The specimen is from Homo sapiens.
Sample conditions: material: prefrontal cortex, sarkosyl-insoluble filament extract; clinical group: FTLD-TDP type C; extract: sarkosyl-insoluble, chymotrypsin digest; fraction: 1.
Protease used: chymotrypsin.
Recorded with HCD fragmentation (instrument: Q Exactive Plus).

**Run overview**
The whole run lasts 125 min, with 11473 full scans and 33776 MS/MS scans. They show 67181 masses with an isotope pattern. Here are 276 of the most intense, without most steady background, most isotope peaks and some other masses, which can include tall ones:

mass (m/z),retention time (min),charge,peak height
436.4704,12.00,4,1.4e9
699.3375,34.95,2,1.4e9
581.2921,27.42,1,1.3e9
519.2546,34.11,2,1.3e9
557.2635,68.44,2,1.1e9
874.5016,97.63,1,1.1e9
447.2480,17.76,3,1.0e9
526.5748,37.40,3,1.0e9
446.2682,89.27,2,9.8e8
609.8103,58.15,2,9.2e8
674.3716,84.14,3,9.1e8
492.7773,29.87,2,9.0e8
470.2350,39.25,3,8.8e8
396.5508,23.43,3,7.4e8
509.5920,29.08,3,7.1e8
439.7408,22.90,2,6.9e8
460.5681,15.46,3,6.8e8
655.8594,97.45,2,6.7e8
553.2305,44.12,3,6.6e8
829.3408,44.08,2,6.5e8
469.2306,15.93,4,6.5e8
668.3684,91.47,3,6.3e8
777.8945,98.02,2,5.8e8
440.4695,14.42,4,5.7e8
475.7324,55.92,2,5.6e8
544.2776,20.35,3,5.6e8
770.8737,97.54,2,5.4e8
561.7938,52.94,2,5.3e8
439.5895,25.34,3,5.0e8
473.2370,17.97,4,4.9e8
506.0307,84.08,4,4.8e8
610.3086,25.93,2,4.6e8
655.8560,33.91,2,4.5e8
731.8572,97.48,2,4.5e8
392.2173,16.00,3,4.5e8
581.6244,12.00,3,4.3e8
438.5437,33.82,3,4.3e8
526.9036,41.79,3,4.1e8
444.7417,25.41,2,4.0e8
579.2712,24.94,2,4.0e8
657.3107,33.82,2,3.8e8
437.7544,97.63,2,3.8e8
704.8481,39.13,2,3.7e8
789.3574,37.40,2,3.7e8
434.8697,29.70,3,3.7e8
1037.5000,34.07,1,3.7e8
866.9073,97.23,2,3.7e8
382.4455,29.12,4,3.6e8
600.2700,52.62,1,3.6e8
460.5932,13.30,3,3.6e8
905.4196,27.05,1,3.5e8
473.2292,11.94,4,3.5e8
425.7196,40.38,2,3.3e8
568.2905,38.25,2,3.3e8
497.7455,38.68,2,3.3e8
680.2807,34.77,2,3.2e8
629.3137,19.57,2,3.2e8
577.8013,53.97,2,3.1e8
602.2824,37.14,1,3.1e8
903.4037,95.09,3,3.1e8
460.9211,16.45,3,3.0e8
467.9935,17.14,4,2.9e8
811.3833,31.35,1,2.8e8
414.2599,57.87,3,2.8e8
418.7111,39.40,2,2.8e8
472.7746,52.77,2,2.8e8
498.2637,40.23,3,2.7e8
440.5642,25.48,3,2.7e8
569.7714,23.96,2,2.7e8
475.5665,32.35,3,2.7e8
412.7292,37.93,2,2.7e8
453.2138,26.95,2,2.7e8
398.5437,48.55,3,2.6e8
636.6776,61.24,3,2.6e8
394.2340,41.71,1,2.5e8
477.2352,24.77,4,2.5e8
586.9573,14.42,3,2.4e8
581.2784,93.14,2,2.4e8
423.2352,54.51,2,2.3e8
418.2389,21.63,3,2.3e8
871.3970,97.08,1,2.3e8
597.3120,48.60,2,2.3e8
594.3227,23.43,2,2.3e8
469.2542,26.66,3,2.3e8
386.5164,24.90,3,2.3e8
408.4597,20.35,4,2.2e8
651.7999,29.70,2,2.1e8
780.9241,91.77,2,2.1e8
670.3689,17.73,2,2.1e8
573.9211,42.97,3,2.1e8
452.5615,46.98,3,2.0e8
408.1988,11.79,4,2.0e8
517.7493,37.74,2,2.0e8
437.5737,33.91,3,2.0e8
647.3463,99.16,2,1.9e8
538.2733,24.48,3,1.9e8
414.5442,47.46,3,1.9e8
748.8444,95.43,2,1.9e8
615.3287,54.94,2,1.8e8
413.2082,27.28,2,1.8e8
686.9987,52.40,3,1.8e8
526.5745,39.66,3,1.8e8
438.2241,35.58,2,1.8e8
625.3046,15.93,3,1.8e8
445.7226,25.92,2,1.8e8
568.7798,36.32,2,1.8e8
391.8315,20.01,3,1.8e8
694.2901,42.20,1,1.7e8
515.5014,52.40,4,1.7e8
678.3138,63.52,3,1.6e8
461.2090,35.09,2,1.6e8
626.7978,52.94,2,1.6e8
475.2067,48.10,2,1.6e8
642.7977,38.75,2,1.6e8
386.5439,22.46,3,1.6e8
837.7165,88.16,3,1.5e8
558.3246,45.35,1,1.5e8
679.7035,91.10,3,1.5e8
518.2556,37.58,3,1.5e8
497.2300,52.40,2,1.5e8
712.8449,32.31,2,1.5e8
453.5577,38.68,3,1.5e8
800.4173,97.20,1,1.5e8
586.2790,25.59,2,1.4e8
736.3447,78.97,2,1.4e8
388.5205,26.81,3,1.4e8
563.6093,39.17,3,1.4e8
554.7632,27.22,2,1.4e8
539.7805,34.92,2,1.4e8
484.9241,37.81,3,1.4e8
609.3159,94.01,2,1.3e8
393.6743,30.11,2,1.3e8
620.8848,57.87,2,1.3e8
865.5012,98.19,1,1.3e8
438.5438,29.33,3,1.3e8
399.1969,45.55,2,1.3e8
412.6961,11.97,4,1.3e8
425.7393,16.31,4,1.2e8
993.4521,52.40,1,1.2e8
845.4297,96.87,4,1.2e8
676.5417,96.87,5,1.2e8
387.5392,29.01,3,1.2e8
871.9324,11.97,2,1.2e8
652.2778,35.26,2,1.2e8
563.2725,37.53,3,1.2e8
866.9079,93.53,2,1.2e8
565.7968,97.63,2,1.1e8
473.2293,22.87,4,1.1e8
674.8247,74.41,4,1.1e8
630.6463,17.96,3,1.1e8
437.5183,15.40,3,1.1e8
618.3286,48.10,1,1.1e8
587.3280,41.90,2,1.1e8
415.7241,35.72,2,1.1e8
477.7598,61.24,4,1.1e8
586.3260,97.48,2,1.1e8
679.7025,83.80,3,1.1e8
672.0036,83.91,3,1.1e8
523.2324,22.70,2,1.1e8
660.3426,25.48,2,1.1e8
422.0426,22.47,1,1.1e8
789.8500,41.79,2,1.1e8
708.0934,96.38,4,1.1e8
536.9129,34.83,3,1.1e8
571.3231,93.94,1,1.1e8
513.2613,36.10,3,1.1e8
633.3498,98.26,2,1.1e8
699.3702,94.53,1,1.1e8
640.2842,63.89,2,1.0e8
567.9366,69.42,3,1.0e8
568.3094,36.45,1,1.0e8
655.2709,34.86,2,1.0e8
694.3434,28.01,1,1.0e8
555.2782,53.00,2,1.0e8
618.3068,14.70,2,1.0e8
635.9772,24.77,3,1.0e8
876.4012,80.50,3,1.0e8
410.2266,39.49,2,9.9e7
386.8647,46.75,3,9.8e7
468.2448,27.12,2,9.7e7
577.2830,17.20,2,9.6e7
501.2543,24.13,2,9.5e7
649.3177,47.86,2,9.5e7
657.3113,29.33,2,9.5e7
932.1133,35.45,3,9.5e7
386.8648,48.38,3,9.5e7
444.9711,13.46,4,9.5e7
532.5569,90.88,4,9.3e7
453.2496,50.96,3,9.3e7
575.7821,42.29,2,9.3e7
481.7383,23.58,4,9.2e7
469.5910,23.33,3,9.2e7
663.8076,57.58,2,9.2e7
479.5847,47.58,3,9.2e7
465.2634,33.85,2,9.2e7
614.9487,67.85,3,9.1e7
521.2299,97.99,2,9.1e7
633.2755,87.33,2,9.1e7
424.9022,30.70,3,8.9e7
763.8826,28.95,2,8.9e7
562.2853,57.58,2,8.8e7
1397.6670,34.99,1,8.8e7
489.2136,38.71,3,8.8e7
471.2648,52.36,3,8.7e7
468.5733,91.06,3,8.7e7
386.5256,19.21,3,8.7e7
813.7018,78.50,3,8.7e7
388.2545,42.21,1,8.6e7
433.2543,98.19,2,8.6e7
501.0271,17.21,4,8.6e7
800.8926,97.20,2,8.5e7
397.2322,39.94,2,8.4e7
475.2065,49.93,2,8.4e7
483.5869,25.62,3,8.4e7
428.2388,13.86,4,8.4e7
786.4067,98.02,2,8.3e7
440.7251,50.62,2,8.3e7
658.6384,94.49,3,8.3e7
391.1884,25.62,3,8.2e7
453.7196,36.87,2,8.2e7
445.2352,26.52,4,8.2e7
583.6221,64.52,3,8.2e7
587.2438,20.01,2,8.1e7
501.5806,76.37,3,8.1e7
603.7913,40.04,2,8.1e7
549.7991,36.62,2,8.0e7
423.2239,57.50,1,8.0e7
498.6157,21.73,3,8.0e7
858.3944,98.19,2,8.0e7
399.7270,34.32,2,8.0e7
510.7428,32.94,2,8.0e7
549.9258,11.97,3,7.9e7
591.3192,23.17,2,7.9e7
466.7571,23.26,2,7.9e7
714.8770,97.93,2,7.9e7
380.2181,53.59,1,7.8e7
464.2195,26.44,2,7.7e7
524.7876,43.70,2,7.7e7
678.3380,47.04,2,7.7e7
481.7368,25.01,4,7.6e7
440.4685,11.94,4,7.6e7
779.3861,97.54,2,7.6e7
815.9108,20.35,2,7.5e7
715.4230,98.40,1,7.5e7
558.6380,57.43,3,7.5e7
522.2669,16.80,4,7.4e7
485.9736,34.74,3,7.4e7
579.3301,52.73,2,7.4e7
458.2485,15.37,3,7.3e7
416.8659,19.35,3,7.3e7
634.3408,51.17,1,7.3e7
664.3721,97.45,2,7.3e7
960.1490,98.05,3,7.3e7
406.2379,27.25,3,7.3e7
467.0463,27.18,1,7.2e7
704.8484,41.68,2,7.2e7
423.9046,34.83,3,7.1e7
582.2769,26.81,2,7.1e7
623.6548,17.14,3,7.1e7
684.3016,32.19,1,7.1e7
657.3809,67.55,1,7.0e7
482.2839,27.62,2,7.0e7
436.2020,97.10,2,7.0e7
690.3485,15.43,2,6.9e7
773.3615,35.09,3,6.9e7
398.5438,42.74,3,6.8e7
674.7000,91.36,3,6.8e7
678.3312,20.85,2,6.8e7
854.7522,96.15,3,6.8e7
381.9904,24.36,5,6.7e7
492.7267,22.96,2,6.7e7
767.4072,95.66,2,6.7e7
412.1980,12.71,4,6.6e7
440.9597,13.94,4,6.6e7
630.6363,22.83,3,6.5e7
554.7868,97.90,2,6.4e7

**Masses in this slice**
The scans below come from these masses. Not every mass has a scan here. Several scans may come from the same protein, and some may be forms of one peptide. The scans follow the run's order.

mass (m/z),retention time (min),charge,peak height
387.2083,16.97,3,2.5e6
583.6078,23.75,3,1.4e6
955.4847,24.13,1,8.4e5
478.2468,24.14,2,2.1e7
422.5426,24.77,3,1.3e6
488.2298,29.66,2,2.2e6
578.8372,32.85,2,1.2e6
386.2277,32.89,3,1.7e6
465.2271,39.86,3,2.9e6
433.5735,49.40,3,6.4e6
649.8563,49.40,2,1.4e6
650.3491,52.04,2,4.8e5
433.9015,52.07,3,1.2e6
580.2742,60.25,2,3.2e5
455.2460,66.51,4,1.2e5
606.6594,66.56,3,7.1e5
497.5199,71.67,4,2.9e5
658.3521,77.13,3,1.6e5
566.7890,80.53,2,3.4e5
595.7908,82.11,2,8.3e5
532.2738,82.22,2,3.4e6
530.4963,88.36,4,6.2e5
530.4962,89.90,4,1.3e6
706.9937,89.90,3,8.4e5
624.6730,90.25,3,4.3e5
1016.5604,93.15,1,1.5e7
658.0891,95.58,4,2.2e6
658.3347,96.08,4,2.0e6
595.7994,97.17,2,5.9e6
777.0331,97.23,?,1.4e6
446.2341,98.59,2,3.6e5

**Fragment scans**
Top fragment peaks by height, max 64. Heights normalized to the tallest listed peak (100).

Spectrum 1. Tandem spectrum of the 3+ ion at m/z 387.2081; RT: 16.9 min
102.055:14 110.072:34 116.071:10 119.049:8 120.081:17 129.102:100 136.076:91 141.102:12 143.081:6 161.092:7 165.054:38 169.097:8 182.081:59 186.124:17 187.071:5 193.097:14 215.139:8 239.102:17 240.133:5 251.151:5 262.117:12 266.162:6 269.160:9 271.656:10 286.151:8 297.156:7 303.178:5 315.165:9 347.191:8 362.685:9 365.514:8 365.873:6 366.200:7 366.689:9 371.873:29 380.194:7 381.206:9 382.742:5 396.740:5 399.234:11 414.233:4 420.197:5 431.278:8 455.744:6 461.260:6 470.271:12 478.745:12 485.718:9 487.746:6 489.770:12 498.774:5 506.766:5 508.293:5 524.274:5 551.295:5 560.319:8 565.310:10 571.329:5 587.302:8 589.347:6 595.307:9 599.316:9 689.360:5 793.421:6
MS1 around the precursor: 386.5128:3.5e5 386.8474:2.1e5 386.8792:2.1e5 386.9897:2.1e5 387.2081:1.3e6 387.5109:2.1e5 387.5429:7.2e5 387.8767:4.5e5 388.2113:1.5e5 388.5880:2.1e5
Proposed peptide: GKELHKVEGY
Posterior probability: 99%
Source protein: Oxysterol-binding protein-related protein 1 (OSBPL1A, Q9BXW6)
Peak assignments: 136.076 Y immonium, 182.081 y1, 110.072 H immonium, 186.124 b2, 239.102 y2, 102.055 E immonium, 478.745 y8-18^2+, 489.770 b9^2+, 565.310 b5, 595.307 y5, 381.206 p-18^3+, 315.165 b3, 366.689 y6^2+, 169.097 b2-17, 380.194 int ELH, 297.156 b3-18, 461.260 b8^2+, 487.746 y8^2+, 396.740 b7^2+, 414.233 int KVEG

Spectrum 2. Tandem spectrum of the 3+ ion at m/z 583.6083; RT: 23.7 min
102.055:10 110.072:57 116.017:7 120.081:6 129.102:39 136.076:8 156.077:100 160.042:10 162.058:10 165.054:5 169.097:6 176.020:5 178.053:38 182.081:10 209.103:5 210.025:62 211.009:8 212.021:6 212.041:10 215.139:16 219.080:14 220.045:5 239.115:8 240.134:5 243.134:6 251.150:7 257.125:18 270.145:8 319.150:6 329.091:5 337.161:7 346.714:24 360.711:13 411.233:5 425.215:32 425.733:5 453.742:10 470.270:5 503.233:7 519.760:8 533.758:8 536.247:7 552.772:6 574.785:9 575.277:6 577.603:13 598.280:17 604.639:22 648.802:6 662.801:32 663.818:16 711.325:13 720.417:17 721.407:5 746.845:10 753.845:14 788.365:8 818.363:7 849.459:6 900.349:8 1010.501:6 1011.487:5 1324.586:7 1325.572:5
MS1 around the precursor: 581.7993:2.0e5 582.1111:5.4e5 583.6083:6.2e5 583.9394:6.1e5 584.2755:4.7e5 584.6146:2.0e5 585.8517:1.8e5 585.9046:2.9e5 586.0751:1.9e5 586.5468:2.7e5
Proposed peptide: LEARIHEGC[Carbamidomethyl]EEPATH
Posterior probability: 90%
Source protein: Clathrin heavy chain 1 (CLTC, Q00610)
Peak assignments: 156.077 y1, 110.072 H immonium, 662.801 b11^2+, 425.215 y4, 257.125 y2, 598.280 b10^2+, 720.417 b6, 215.139 a2, 753.845 y13^2+, 360.711 b6^2+, 711.325 b12^2+, 577.603 p-18^3+, 453.742 b8^2+, 102.055 E immonium, 746.845 b13^2+, 533.758 b9^2+, 900.349 y8, 788.365 b14-18^2+, 239.115 y2-18, 270.145 int PAT, 1324.586 b11, 818.363 y14^2+, 536.247 y5-18, 251.150 int IH, 243.134 b2, 849.459 b7, 169.097 int PA, 470.270 b4

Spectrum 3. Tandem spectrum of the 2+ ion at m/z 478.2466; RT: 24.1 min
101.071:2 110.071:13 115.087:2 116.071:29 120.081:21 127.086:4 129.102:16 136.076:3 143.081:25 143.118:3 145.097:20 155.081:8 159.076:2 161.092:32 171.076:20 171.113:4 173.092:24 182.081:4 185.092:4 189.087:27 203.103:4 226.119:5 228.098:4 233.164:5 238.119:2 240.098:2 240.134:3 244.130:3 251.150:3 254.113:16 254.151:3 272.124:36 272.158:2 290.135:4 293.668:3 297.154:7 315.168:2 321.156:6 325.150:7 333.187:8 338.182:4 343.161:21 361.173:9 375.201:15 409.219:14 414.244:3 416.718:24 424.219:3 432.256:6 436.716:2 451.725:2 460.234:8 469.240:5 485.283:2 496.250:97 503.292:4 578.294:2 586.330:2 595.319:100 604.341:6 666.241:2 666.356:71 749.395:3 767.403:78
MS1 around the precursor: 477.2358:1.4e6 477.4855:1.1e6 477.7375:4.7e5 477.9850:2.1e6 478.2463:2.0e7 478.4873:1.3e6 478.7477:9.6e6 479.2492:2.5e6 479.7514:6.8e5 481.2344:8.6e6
Proposed peptide: STTAVSARY
Posterior probability: 99%
Source protein: Syntaxin-binding protein 1 (STXBP1, P61764)
Peak assignments: 595.319 y5, 496.250 y4, 767.403 y7, 666.356 y6, 272.124 b3-18, 161.092 a2, 189.087 b2, 173.092 int TA, 343.161 b4-18, 145.097 int TA-28, 171.076 b2-18, 375.201 y7-18^2+, 409.219 y3, 361.173 b4, 155.081 int TA-18, 321.156 y2-17, 469.240 p-18^2+, 290.135 b3, 338.182 y2, 185.092 int TT-18, 182.081 y1, 203.103 int TT, 171.113 int AV, 143.118 int AV-28, 254.151 int TAV-18, 749.395 y7-18, 136.076 Y immonium, 414.244 int VSAR, 159.076 int SA, 272.158 int TAV, 578.294 y5-17

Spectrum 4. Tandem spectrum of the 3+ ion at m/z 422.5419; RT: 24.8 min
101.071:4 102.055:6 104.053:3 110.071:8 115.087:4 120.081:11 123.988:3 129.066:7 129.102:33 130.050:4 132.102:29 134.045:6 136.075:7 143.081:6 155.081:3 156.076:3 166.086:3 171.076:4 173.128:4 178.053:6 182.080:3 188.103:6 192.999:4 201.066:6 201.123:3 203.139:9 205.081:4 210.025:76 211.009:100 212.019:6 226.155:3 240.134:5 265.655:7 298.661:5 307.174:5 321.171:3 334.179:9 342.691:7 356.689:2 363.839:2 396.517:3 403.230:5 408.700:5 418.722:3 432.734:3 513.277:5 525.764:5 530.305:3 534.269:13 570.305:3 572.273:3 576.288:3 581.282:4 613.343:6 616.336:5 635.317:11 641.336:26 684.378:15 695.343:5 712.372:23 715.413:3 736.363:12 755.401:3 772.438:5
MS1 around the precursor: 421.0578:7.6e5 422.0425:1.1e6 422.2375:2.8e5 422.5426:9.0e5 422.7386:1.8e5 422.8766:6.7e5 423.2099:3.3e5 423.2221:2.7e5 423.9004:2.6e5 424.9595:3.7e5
Proposed peptide: NTGEKTTMRDL
Posterior probability: 99%
Source protein: Syntaxin-binding protein 1 (STXBP1, P61764)
Peak assignments: 132.102 y1, 534.269 y4, 736.363 y6, 635.317 y5, 102.055 E immonium, 188.103 a2, 525.764 y9^2+, 403.230 y3, 576.288 y10^2+, 432.734 y7^2+, 104.053 M immonium

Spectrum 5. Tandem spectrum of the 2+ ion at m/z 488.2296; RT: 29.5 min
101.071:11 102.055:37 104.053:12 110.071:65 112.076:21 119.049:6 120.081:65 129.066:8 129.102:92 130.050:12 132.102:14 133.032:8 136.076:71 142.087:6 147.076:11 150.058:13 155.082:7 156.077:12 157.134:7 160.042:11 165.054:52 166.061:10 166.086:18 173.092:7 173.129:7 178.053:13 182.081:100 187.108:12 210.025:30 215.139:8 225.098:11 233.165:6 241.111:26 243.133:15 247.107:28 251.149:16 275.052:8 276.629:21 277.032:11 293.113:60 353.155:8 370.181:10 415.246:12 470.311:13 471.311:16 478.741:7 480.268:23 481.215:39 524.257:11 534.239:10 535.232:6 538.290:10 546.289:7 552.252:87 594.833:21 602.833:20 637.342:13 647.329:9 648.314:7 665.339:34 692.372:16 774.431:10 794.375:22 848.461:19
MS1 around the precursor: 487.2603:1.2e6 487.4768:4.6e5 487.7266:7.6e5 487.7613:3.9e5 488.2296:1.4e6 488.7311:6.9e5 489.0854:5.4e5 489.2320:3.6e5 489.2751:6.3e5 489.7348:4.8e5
Proposed peptide: HSQQALEY
Posterior probability: 90%
Source protein: Succinate--CoA ligase [ADP/GDP-forming] subunit alpha, mitochondrial (SUCLG1, P53597)
Peak assignments: 182.081 y1, 552.252 b5, 136.076 Y immonium, 110.071 H immonium, 293.113 y2-18, 481.215 b4, 102.055 E immonium, 665.339 b6, 241.111 b4^2+, 794.375 b7, 276.629 b5^2+, 243.133 int LE, 637.342 a6, 225.098 b2, 101.071 Q immonium, 524.257 a5, 534.239 b5-18, 647.329 b6-18, 215.139 int LE-28, 353.155 b3, 648.314 b6-17

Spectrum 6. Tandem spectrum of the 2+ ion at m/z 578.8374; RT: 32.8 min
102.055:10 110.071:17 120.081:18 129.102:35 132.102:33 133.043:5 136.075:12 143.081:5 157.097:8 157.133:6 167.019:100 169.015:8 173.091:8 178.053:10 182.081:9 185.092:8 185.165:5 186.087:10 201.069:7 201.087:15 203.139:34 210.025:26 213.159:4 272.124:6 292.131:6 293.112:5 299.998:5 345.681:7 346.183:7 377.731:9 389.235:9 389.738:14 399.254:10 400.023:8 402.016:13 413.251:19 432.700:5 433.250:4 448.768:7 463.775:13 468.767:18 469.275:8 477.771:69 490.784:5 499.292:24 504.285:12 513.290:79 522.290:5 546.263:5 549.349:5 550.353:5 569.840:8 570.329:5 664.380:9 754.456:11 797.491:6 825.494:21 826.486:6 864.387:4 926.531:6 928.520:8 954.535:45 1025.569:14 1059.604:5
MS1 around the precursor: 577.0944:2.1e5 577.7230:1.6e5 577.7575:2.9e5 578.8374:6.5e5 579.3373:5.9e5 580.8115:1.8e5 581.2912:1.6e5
Proposed peptide: PSKRITAAEAL
Posterior probability: 90%
Source protein: Calcium/calmodulin-dependent protein kinase type II subunit alpha (CAMK2A, Q9UQM7)
Peak assignments: 513.290 b10^2+, 477.771 b9^2+, 954.535 b9, 203.139 y2, 132.102 y1, 825.494 b8, 413.251 b8^2+, 468.767 b9-18^2+, 201.087 int AE, 1025.569 b10, 504.285 b10-18^2+, 754.456 b7, 102.055 E immonium, 377.731 b7^2+, 173.091 int TA, 185.092 b2, 157.097 a2, 272.124 int AAE, 570.329 p-17^2+, 143.081 int AA

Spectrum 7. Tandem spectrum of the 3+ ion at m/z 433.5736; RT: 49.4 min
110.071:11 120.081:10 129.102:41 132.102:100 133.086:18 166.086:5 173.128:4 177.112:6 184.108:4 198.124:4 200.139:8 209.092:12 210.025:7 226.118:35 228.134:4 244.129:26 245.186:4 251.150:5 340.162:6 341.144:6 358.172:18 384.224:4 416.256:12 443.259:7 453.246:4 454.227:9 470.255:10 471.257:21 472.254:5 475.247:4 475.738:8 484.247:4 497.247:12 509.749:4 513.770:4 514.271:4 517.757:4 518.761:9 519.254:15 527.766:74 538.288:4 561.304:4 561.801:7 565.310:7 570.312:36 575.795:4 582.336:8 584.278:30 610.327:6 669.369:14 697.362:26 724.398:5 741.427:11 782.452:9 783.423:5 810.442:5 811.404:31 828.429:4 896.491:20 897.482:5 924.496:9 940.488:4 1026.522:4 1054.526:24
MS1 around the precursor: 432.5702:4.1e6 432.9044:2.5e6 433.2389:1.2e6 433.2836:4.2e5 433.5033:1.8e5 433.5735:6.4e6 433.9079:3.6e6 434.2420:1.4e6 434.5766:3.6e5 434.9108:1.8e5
Proposed peptide: DKNISPRENIL
Posterior probability: 99%
Source protein: Stearoyl-CoA desaturase (SCD, O00767)
Peak assignments: 132.102 y1, 527.766 b9^2+, 226.118 b2-18, 244.129 b2, 1054.526 b9, 471.257 b4, 358.172 b3, 519.254 b9-17^2+, 497.247 int PREN, 741.427 y6, 470.255 y4-18, 518.761 b9-18^2+, 454.227 b4-17, 200.139 int NI-28, 443.259 a4, 341.144 b3-17, 340.162 b3-18, 610.327 int PRENI, 724.398 y6-17, 810.442 y7-18, 245.186 y2, 228.134 int NI, 453.246 b4-18, 575.795 b10-17^2+, 940.488 b8

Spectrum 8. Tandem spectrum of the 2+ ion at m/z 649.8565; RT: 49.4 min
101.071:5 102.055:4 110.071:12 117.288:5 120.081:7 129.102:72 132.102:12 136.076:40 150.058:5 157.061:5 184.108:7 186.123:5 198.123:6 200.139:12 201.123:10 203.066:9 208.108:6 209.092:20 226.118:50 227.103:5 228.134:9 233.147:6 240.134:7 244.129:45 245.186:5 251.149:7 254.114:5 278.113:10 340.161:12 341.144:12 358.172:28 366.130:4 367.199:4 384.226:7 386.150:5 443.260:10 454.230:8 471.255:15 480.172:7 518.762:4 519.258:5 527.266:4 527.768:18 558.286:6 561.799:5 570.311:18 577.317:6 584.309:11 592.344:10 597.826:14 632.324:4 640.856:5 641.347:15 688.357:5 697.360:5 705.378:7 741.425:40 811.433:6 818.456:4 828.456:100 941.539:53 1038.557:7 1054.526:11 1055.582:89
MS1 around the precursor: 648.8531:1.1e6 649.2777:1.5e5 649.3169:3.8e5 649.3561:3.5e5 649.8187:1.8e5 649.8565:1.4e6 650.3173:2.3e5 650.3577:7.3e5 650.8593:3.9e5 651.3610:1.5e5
The same neutral mass as scan 7, at another charge and at about the same time. Recurring here: scan 7's b2, b3, b4, b9, b9^2+, y1, y2 and y6.
Proposed peptide: DKNISPRENIL
Posterior probability: 99%
Source protein: Stearoyl-CoA desaturase (SCD, O00767)
Peak assignments: 828.456 y7, 1055.582 y9, 941.539 y8, 226.118 b2-18, 244.129 b2, 741.425 y6, 358.172 b3, 527.768 b9^2+, 471.255 b4, 641.347 p-17^2+, 132.102 y1, 200.139 int NI-28, 341.144 b3-17, 340.161 b3-18, 1054.526 b9, 584.309 b10^2+, 592.344 y10^2+, 443.260 a4, 201.123 int IS, 228.134 int NI, 454.230 b4-17, 1038.557 y9-17, 558.286 b5, 519.258 b9-17^2+, 640.856 p-18^2+, 227.103 b2-17, 245.186 y2, 518.762 b9-18^2+, 102.055 E immonium

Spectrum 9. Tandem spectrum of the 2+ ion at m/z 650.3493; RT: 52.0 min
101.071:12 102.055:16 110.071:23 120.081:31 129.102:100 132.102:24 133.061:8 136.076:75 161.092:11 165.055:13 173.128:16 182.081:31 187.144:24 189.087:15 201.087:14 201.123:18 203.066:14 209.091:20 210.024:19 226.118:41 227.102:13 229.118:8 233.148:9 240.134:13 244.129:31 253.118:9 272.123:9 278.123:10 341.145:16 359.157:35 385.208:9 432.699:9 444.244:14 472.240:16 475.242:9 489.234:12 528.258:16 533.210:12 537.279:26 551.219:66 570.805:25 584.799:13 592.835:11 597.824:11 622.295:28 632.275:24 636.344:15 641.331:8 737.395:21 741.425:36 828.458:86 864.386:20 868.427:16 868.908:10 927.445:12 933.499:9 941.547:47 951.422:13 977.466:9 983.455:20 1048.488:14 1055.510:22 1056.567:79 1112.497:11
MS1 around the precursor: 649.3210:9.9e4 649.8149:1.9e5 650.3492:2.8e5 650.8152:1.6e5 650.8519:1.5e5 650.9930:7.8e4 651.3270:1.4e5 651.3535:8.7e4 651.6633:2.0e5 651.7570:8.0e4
Compared with scan 7, this peptide measures about 0.99 Da heavier. Shared peaks include scan 7's b2, y1 and y6. Moved by the same mass, divided by the ion's charge: scan 7's b3 to 359.157, b4 to 472.240, b9 to 1055.510, b9^2+ to 528.258.
Proposed peptide: DKN[Deamidated]ISPRENIL
Posterior probability: 99%
Source protein: Stearoyl-CoA desaturase (SCD, O00767)
Peak assignments: 828.458 y7, 1056.567 y9, 941.547 y8, 226.118 b2-18, 741.425 y6, 359.157 b3, 244.129 b2, 132.102 y1, 1055.510 b9, 528.258 b9^2+, 341.145 b3-18, 102.055 E immonium, 472.240 b4, 444.244 a4, 584.799 b10^2+, 227.102 b2-17, 592.835 y10^2+

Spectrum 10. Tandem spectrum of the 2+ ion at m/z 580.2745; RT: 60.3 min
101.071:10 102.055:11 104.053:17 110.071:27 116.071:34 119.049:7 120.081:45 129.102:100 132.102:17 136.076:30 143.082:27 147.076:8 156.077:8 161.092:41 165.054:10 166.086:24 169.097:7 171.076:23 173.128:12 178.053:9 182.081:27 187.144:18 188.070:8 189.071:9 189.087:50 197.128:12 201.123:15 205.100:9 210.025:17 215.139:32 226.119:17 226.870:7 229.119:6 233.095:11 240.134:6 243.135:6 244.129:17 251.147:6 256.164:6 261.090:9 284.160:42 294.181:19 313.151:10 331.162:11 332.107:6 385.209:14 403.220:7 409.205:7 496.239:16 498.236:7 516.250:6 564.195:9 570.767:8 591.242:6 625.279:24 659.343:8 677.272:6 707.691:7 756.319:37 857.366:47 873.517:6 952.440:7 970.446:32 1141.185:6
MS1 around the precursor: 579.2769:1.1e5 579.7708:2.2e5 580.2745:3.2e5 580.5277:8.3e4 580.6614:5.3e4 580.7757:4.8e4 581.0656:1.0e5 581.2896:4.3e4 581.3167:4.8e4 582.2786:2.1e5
Proposed peptide: STLTMESDKF selected as M+1
Posterior probability: 99%
Source protein: Clathrin heavy chain 1 (CLTC, Q00610) (or a close relative)
Peak assignments: 189.087 b2, 857.366 y7, 120.081 F immonium, 284.160 b3-18, 161.092 a2, 756.319 y6, 970.446 y8, 215.139 int TL, 166.086 y1, 625.279 y5, 171.076 b2-18, 294.181 y2, 187.144 int TL-28, 104.053 M immonium, 244.129 int DK, 496.239 y4, 385.209 b4-18, 197.128 int TL-18, 102.055 E immonium, 233.095 int TM, 331.162 int SDK, 313.151 int SDK-18, 261.090 int ME, 205.100 int TM-28, 570.767 p-18^2+, 403.220 b4, 952.440 y8-18, 409.205 y3, 516.250 b5-18, 332.107 int ESD

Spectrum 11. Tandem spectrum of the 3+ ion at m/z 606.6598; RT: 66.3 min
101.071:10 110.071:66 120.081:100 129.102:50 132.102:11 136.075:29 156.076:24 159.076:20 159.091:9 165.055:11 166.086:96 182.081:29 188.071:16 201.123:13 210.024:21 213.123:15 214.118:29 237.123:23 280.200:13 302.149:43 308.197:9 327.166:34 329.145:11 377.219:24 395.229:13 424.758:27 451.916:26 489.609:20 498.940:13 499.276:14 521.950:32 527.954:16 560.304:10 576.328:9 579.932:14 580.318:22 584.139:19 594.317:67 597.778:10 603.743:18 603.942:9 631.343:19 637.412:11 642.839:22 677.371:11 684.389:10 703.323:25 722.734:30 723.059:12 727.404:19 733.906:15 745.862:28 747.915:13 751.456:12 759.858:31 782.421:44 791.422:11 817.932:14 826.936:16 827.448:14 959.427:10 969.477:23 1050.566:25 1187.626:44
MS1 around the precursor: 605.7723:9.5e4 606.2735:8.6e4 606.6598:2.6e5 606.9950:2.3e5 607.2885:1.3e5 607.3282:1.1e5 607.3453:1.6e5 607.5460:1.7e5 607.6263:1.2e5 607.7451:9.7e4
Proposed peptide: RLISEQVSHHPPISAF
Posterior probability: 90%
Source protein: Oxysterol-binding protein-related protein 1 (OSBPL1A, Q9BXW6)
Peak assignments: 120.081 F immonium, 166.086 y1, 594.317 b10^2+, 110.071 H immonium, 782.421 b14-18^2+, 1187.626 b10, 1050.566 b9, 237.123 y2, 642.839 b11^2+, 727.404 b6, 631.343 y6, 826.936 b15^2+, 817.932 b15-18^2+, 395.229 int PPIS, 747.915 b13^2+, 791.422 b14^2+, 101.071 Q immonium, 308.197 int PPI

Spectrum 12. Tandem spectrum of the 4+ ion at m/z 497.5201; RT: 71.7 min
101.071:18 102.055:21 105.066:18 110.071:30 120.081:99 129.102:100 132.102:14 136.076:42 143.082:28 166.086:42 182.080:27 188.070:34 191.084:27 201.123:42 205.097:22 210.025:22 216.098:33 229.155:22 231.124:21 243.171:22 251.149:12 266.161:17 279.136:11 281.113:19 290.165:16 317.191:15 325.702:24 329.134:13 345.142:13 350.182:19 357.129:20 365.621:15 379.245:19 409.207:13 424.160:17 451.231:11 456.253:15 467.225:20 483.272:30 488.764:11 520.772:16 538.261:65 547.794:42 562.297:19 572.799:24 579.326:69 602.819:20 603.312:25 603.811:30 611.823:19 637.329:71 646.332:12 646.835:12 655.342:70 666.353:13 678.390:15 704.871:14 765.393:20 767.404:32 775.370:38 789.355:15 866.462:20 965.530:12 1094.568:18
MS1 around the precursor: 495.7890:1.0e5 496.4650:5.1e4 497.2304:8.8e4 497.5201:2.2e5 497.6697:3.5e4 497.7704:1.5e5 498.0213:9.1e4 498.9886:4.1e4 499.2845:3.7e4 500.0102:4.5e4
Proposed peptide: KHIAEVSQEVTRSLKDF
Posterior probability: 99%
Source protein: Syntaxin-binding protein 1 (STXBP1, P61764)
Peak assignments: 120.081 F immonium, 655.342 y11^2+, 579.326 b5, 166.086 y1, 547.794 y9^2+, 483.272 y8^2+, 110.071 H immonium, 603.811 b11-17^2+ iso1, 603.312 b11-17^2+, 102.055 E immonium, 602.819 b11-18^2+, 866.462 y7, 611.823 b11^2+, 562.297 b5-17, 281.113 y2, 379.245 b3, 101.071 Q immonium, 1094.568 y9, 266.161 b2, 290.165 b5^2+, 678.390 b6, 704.871 y12^2+, 345.142 int SQE, 409.207 y3, 646.835 y11-17^2+, 965.530 y8, 646.332 y11-18^2+, 451.231 int HIAE

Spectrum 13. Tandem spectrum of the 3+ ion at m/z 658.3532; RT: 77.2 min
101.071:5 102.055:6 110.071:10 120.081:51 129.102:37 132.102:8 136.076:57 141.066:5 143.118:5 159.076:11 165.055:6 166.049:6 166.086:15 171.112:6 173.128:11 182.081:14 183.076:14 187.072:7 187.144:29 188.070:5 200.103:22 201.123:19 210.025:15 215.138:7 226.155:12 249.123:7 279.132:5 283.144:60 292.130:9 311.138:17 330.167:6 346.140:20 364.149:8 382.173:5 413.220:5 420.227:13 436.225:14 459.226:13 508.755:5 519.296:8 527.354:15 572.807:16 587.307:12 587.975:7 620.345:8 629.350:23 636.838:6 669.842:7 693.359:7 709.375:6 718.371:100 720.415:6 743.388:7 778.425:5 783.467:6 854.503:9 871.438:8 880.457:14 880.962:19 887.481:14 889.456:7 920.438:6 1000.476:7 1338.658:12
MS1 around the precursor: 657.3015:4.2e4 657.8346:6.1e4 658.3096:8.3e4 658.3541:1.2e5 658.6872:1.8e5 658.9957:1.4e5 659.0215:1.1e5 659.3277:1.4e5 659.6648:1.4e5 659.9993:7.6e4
Proposed peptide: AQGNYSEAAKVAANAPKGIL
Posterior probability: 90%
Source protein: Clathrin heavy chain 1 (CLTC, Q00610)
Peak assignments: 136.076 Y immonium, 200.103 b2, 527.354 y5, 887.481 y18^2+, 183.076 b2-17, 854.503 y9, 132.102 y1, 783.467 y8, 720.415 y15^2+, 102.055 E immonium, 101.071 Q immonium

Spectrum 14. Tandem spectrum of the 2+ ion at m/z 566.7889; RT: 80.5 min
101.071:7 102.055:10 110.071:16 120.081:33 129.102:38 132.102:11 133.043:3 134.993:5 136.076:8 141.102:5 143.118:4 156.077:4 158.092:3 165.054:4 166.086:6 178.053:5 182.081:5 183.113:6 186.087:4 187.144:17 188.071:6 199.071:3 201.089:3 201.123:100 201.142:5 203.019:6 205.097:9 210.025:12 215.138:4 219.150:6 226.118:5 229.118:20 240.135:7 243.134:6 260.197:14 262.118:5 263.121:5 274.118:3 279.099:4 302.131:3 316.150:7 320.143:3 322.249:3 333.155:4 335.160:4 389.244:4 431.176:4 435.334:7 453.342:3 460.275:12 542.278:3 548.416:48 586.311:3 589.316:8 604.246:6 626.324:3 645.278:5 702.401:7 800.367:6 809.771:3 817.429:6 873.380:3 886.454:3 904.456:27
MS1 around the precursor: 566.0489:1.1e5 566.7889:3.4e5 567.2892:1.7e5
Proposed peptide: DLSDLEAEKL
Posterior probability: 99%
Source protein: Stearoyl-CoA desaturase (SCD, O00767)
Peak assignments: 201.123 a2, 904.456 y8, 229.118 b2, 260.197 y2, 460.275 y4, 132.102 y1, 102.055 E immonium, 589.316 y5, 702.401 y6, 316.150 b3, 817.429 y7, 431.176 b4, 886.454 y8-18, 873.380 b8

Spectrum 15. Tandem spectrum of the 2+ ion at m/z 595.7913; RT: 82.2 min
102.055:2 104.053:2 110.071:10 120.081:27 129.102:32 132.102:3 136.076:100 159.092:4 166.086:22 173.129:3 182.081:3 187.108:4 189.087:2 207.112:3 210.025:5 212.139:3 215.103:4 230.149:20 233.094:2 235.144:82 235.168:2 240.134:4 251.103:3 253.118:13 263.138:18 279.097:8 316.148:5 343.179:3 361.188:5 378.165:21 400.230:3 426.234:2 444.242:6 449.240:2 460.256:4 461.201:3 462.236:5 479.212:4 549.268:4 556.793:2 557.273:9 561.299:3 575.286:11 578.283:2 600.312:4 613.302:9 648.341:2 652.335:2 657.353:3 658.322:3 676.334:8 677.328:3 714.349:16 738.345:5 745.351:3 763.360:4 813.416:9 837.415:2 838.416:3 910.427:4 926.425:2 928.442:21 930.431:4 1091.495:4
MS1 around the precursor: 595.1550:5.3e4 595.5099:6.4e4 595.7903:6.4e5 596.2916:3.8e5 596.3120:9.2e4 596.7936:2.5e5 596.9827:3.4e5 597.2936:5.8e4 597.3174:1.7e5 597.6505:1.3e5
Proposed peptide: VYDVTKMTSF
Posterior probability: 99%
Source protein: Ras-related protein Rab-33A (RAB33A, Q14088)
Peak assignments: 136.076 Y immonium, 235.144 a2, 120.081 F immonium, 166.086 y1, 928.442 y8, 378.165 b3, 230.149 int TK, 263.138 b2, 714.349 y6, 253.118 y2, 613.302 y5, 813.416 y7, 279.097 int YD, 444.242 int DVTK, 316.148 int DVT, 361.188 int TKM, 462.236 int TKMT, 215.103 int DV, 187.108 int DV-28, 910.427 y8-18, 479.212 int YDVT, 460.256 int VTKM, 251.103 int YD-28, 343.179 int TKM-18, 212.139 int TK-18, 104.053 M immonium, 189.087 int TS, 578.283 b5, 233.094 int MT, 837.415 b7

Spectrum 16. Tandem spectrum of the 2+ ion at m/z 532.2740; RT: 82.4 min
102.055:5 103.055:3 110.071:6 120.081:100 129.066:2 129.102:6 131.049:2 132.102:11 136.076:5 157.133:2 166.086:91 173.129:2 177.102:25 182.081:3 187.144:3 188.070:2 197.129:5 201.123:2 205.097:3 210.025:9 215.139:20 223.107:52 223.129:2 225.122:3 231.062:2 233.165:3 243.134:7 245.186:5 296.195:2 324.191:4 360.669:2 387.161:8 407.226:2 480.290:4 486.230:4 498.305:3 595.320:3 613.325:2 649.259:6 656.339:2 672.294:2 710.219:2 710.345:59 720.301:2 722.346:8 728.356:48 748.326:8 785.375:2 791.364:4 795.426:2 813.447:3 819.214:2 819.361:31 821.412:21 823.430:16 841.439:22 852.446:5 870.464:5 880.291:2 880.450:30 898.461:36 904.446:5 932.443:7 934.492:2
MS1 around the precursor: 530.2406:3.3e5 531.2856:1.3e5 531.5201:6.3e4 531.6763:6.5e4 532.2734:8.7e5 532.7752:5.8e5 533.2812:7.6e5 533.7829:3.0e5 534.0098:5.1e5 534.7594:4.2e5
Proposed peptide: ELVRDDLGF
Posterior probability: 99%
Source protein: Oxysterol-binding protein-related protein 1 (OSBPL1A, Q9BXW6)
Peak assignments: 120.081 F immonium, 166.086 y1, 710.345 b6-18, 223.107 y2, 728.356 b6, 898.461 b8, 880.450 b8-18, 841.439 b7, 821.412 y7, 215.139 a2, 823.430 b7-18, 387.161 int RDD, 722.346 y6, 243.134 b2, 102.055 a1, 870.464 a8, 324.191 b3-18, 480.290 b4-18, 486.230 int VRDD, 498.305 b4, 595.320 b5-18, 205.097 y2-18, 225.122 b2-18, 813.447 a7, 613.325 b5, 934.492 y8, 231.062 int DD

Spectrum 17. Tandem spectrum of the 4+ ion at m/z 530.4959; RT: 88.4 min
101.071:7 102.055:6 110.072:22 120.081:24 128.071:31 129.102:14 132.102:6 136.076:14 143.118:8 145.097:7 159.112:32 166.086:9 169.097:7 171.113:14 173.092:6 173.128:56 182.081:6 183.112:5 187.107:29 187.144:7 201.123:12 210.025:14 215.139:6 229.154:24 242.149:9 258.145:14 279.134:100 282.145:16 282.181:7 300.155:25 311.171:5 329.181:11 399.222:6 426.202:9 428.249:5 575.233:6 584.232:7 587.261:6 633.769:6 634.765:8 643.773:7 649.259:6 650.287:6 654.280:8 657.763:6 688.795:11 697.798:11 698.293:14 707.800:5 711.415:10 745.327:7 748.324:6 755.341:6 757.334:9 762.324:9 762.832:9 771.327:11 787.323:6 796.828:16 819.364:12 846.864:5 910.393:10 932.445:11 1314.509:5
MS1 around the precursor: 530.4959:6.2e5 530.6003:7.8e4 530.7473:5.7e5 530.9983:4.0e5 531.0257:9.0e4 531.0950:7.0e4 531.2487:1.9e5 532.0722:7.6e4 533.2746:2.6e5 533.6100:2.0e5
Proposed peptide: VSLGAVGEGFHN[Deamidated]YHHSFPY
Posterior probability: 75%
Source protein: Stearoyl-CoA desaturase (SCD, O00767), if the peptide is right
Peak assignments: 279.134 y2, 159.112 a2, 187.107 b2, 120.081 F immonium, 110.072 H immonium, 796.828 y13^2+, 136.076 Y immonium, 258.145 int SLG, 329.181 int SLGA, 910.393 y16^2+, 242.149 int LGA, 426.202 y3, 282.181 b3-18, 169.097 b2-18, 182.081 y1, 102.055 E immonium, 650.287 y5, 428.249 b5

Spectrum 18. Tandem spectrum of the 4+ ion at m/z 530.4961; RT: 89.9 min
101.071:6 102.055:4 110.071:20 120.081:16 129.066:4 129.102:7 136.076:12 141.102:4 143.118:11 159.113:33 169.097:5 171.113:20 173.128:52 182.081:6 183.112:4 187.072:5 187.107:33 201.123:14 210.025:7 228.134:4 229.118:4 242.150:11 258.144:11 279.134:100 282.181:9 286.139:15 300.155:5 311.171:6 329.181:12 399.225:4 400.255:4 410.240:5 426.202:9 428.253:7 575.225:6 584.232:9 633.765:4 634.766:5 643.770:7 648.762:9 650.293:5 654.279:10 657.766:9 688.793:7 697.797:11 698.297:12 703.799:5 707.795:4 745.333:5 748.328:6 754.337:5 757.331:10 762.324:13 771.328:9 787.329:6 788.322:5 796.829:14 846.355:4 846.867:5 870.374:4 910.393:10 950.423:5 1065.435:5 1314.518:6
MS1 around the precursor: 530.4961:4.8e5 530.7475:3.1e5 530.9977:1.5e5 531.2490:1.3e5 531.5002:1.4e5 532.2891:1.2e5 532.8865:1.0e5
Proposed peptide: VSLGAVGEGFHN[Deamidated]YHHSFPY
Posterior probability: 95%
Source protein: Stearoyl-CoA desaturase (SCD, O00767)
Peak assignments: 279.134 y2, 173.128 int SL-28, 187.107 b2, 159.113 a2, 110.071 H immonium, 171.113 int LG, 120.081 F immonium, 286.139 int VGE, 796.829 y13^2+, 201.123 int SL, 329.181 int SLGA, 136.076 Y immonium, 258.144 int SLG, 242.150 int LGA, 143.118 int LG-28, 910.393 y16^2+, 426.202 y3, 282.181 b3-18, 428.253 b5, 182.081 y1, 101.071 int GA-28, 1065.435 y8, 788.322 y13-17^2+, 410.240 b5-18, 169.097 b2-18, 187.072 int GE, 650.293 y5, 703.799 y11^2+, 950.423 y7, 129.066 int GA, 228.134 int GAV, 183.112 int SL-18, 400.255 a5, 102.055 E immonium

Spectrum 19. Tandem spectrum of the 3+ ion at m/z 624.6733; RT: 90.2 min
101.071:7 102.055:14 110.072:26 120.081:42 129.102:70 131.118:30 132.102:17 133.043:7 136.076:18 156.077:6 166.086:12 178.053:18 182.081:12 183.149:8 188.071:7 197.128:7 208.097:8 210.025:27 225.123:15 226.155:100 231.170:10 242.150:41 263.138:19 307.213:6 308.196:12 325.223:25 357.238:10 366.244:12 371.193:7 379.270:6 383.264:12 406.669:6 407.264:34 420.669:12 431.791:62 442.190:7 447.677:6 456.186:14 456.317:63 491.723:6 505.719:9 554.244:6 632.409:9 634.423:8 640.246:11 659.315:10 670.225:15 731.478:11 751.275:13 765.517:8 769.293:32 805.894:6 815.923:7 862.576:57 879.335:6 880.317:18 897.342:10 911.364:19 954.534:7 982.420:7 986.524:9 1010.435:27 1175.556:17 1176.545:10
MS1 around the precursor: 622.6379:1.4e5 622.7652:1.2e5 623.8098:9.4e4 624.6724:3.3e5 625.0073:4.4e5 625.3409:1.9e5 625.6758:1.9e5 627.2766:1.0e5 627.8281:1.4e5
Proposed peptide: IQEC[Carbamidomethyl]N[Deamidated]GHAVPPLVPKVL
Posterior probability: 95%
Source protein: Ras-related protein Rab-33A (RAB33A, Q14088)
Peak assignments: 456.317 y4, 431.791 y8^2+, 862.576 y8, 242.150 b2, 407.264 int VPPL, 1010.435 b9, 110.072 H immonium, 325.223 int VPK, 911.364 b8, 132.102 y1, 225.123 b2-17, 102.055 E immonium, 456.186 b8^2+, 308.196 int PPL, 383.264 y7^2+, 420.669 b7^2+, 231.170 y2, 659.315 b12^2+, 632.409 int PPLVPK, 505.719 b9^2+, 634.423 int PLVPKV, 765.517 y7, 371.193 b3, 101.071 Q immonium, 815.923 y15^2+, 133.043 C(cam) immonium, 447.677 b8-17^2+, 554.244 b10^2+

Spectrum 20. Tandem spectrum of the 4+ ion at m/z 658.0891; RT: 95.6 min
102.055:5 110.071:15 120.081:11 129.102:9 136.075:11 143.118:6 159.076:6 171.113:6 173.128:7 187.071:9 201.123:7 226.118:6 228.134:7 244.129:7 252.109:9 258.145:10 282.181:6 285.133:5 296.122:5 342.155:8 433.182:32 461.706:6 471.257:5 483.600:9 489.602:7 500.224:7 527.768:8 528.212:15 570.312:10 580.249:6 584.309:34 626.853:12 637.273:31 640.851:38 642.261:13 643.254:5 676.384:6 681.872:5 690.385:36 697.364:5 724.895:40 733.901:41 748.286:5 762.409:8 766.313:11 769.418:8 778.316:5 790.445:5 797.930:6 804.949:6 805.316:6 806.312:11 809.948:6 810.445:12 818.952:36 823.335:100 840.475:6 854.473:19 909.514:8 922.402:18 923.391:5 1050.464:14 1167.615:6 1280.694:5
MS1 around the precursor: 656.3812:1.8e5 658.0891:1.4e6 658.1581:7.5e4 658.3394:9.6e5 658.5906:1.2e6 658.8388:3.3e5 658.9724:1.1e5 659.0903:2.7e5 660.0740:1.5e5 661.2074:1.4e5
Against scan 7, the neutral mass is about 1330.63 Da heavier. Recurring here: that scan's b2, b4 and b9^2+.
Proposed peptide: DKNISPRENILVSLGAVGEGFHNY
Posterior probability: 99%
Source protein: Stearoyl-CoA desaturase (SCD, O00767)
Peak assignments: 823.335 y7, 733.901 b13^2+, 724.895 b13-18^2+, 640.851 b11^2+, 690.385 b12^2+, 818.952 b15^2+, 584.309 b10^2+, 433.182 y3, 637.273 y5, 854.473 b16^2+, 922.402 y8, 110.071 H immonium, 1050.464 y10, 810.445 b15-17^2+, 766.313 y6, 136.075 Y immonium, 806.312 y7-17, 120.081 F immonium, 258.145 int SLG, 252.109 int HN, 187.071 int GE, 342.155 int GFH, 527.768 b9^2+, 201.123 int IS, 173.128 int IS-28, 489.602 b13^3+, 228.134 int NI, 244.129 b2, 159.076 int GE-28, 226.118 b2-18, 171.113 int LG, 580.249 y4, 809.948 b15-18^2+, 1167.615 b10, 461.706 y8^2+, 143.118 int LG-28, 102.055 E immonium, 1280.694 b11, 285.133 int FH, 296.122 y2, 471.257 b4, 681.872 b12-17^2+, 790.445 b14^2+

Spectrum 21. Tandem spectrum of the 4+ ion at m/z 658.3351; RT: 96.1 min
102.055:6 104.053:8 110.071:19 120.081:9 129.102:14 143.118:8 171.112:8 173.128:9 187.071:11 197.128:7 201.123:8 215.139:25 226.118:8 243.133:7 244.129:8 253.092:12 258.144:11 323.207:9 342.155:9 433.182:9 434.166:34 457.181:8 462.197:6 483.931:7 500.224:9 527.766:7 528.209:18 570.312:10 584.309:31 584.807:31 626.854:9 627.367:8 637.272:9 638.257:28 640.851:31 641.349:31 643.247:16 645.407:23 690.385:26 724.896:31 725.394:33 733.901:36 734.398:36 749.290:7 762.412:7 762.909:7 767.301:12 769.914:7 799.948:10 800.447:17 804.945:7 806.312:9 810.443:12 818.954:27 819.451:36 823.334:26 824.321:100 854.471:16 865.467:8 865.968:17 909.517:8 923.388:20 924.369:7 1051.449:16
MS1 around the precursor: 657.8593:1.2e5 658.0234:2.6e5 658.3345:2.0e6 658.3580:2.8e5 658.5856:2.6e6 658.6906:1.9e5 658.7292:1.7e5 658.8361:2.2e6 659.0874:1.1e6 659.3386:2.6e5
Against scan 20, this peptide measures about 0.98 Da heavier. Recurring here: scan 20's b2, b9^2+, b10^2+, b11^2+, b12^2+, b13^2+, b15^2+ and b16^2+. Shifted by that mass: that scan's y3 to 434.166, y5 to 638.257, y6 to 767.301, y7 to 824.321, y8 to 923.388.
Proposed peptide: DKNISPRENILVSLGAVGEGFHN[Deamidated]Y
Posterior probability: 90%
Source protein: Stearoyl-CoA desaturase (SCD, O00767)
Peak assignments: 824.321 y7, 819.451 b15^2+ iso1, 734.398 b13^2+ iso1, 733.901 b13^2+, 434.166 y3, 725.394 b13-17^2+, 724.896 b13-18^2+, 584.807 b10^2+ iso1, 641.349 b11^2+ iso1, 584.309 b10^2+, 640.851 b11^2+, 638.257 y5, 818.954 b15^2+, 690.385 b12^2+, 923.388 y8, 110.071 H immonium, 1051.449 y10, 854.471 b16^2+, 253.092 int HN[Deamidated], 767.301 y6, 810.443 b15-17^2+, 258.144 int SLG, 187.071 int GE, 342.155 int GFH, 120.081 F immonium, 173.128 int IS-28, 806.312 y7-18, 143.118 int LG-28, 171.112 int LG, 201.123 int IS, 226.118 b2-18, 457.181 int GFHN[Deamidated], 244.129 b2, 527.766 b9^2+, 749.290 y6-18, 462.197 y8^2+, 102.055 E immonium

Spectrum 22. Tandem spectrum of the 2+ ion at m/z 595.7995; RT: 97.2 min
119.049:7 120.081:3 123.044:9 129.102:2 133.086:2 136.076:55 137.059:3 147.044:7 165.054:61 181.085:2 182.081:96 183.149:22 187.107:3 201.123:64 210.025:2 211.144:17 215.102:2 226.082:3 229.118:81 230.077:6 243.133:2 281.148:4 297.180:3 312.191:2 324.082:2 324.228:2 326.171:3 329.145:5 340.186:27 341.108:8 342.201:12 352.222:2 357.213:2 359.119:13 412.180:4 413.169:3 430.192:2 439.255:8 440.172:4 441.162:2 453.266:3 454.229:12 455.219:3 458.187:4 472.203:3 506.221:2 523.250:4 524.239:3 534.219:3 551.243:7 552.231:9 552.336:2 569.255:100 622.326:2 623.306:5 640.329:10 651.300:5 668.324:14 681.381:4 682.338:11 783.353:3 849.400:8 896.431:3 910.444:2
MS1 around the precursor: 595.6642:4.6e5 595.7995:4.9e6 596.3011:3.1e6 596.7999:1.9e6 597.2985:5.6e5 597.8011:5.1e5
Proposed peptide: DLLPIENDVY
Posterior probability: 99%
Source protein: Syntaxin-binding protein 1 (STXBP1, P61764)
Peak assignments: 569.255 int PIEND, 182.081 y1, 229.118 b2, 201.123 a2, 136.076 Y immonium, 340.186 int PIE, 183.149 int LP-28, 211.144 int LP, 668.324 int PIENDV, 359.119 int END, 342.201 b3, 454.229 int PIEN, 341.108 int END-18, 439.255 b4, 849.400 y7, 230.077 int ND, 329.145 int NDV, 458.187 int ENDV, 281.148 y2, 681.381 b6, 472.203 int IEND, 187.107 int DV-28, 215.102 int DV, 552.336 b5, 324.228 int LLP, 910.444 b8, 243.133 int IE

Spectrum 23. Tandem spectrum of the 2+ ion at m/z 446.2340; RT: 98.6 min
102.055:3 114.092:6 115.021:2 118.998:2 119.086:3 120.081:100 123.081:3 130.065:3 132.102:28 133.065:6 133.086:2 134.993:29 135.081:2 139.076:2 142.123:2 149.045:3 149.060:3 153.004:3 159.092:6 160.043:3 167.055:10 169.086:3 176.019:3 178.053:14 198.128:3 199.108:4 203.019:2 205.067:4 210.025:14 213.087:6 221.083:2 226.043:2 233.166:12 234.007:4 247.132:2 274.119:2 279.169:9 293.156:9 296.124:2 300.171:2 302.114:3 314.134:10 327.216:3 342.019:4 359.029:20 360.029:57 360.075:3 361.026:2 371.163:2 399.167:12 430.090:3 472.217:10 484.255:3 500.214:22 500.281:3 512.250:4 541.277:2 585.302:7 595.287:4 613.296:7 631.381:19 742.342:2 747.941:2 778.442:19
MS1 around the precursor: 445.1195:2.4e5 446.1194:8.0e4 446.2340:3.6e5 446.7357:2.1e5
Proposed peptide: TPDWIFL
Posterior probability: 85%
Source protein: Clathrin heavy chain 1 (CLTC, Q00610) (or a close relative)
Peak assignments: 120.081 F immonium, 132.102 y1, 500.214 b4, 399.167 int PDW, 314.134 b3, 472.217 a4, 279.169 y2, 585.302 a5, 613.296 b5, 159.092 W immonium, 114.092 y1-18, 512.250 int PDWI, 595.287 b5-18, 199.108 b2, 296.124 b3-18

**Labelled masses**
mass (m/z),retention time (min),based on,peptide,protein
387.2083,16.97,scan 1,GKELHKVEGY,OSBPL1A
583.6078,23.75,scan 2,LEARIHEGC[Carbamidomethyl]EEPATH,CLTC
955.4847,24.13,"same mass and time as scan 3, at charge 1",STTAVSARY,STXBP1
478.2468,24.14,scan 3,STTAVSARY,STXBP1
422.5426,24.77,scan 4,NTGEKTTMRDL,STXBP1
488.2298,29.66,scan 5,HSQQALEY,SUCLG1
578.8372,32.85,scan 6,PSKRITAAEAL,CAMK2A
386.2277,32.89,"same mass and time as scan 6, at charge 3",PSKRITAAEAL,CAMK2A
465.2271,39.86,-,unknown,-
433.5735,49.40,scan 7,DKNISPRENIL,SCD
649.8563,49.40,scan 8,DKNISPRENIL,SCD
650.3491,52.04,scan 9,DKN[Deamidated]ISPRENIL,SCD
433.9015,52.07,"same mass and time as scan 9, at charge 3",DKN[Deamidated]ISPRENIL,SCD
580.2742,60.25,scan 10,STLTMESDKF selected as M+1,CLTC (or a close relative)
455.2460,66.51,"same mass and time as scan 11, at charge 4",RLISEQVSHHPPISAF,OSBPL1A
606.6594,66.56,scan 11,RLISEQVSHHPPISAF,OSBPL1A
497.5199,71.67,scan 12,KHIAEVSQEVTRSLKDF,STXBP1
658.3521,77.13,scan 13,AQGNYSEAAKVAANAPKGIL,CLTC
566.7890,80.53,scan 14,DLSDLEAEKL,SCD
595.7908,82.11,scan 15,VYDVTKMTSF,RAB33A
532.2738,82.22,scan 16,ELVRDDLGF,OSBPL1A
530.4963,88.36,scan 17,VSLGAVGEGFHN[Deamidated]YHHSFPY (uncertain),"SCD, if the peptide is right"
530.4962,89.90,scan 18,VSLGAVGEGFHN[Deamidated]YHHSFPY,SCD
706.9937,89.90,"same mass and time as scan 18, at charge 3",VSLGAVGEGFHN[Deamidated]YHHSFPY,SCD
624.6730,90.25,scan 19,IQEC[Carbamidomethyl]N[Deamidated]GHAVPPLVPKVL,RAB33A
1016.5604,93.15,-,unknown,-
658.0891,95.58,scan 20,DKNISPRENILVSLGAVGEGFHNY,SCD
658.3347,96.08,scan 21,DKNISPRENILVSLGAVGEGFHN[Deamidated]Y,SCD
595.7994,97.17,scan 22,DLLPIENDVY,STXBP1
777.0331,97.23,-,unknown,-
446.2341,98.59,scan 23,TPDWIFL,CLTC (or a close relative)

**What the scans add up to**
- Scans 1, 11 and 16: 3 peptides of Oxysterol-binding protein-related protein 1 (OSBPL1A, Q9BXW6). These scans cover residues 634-658 and 750-759 of its 950 residues.
- Scans 2, 10, 13 and 23: 4 peptides of Clathrin heavy chain 1 (CLTC, Q00610). These scans cover residues 28-37, 373-392, 511-517 and 862-876 of its 1675 residues. 2 of the peptides could also come from a close relative.
- Scans 3, 4, 12 and 22: 4 peptides of Syntaxin-binding protein 1 (STXBP1, P61764). These scans cover residues 255-264, 294-310, 317-327 and 511-519 of its 594 residues.
- Scans 7, 8, 9, 14, 18, 20 and 21: 4 peptides of Stearoyl-CoA desaturase (SCD, O00767). These scans cover residues 201-210 and 277-306 of its 359 residues. Scan 17 may belong here too.
- Scans 15 and 19: 2 peptides of Ras-related protein Rab-33A (RAB33A, Q14088). These scans cover residues 116-125 and 132-148 of its 237 residues.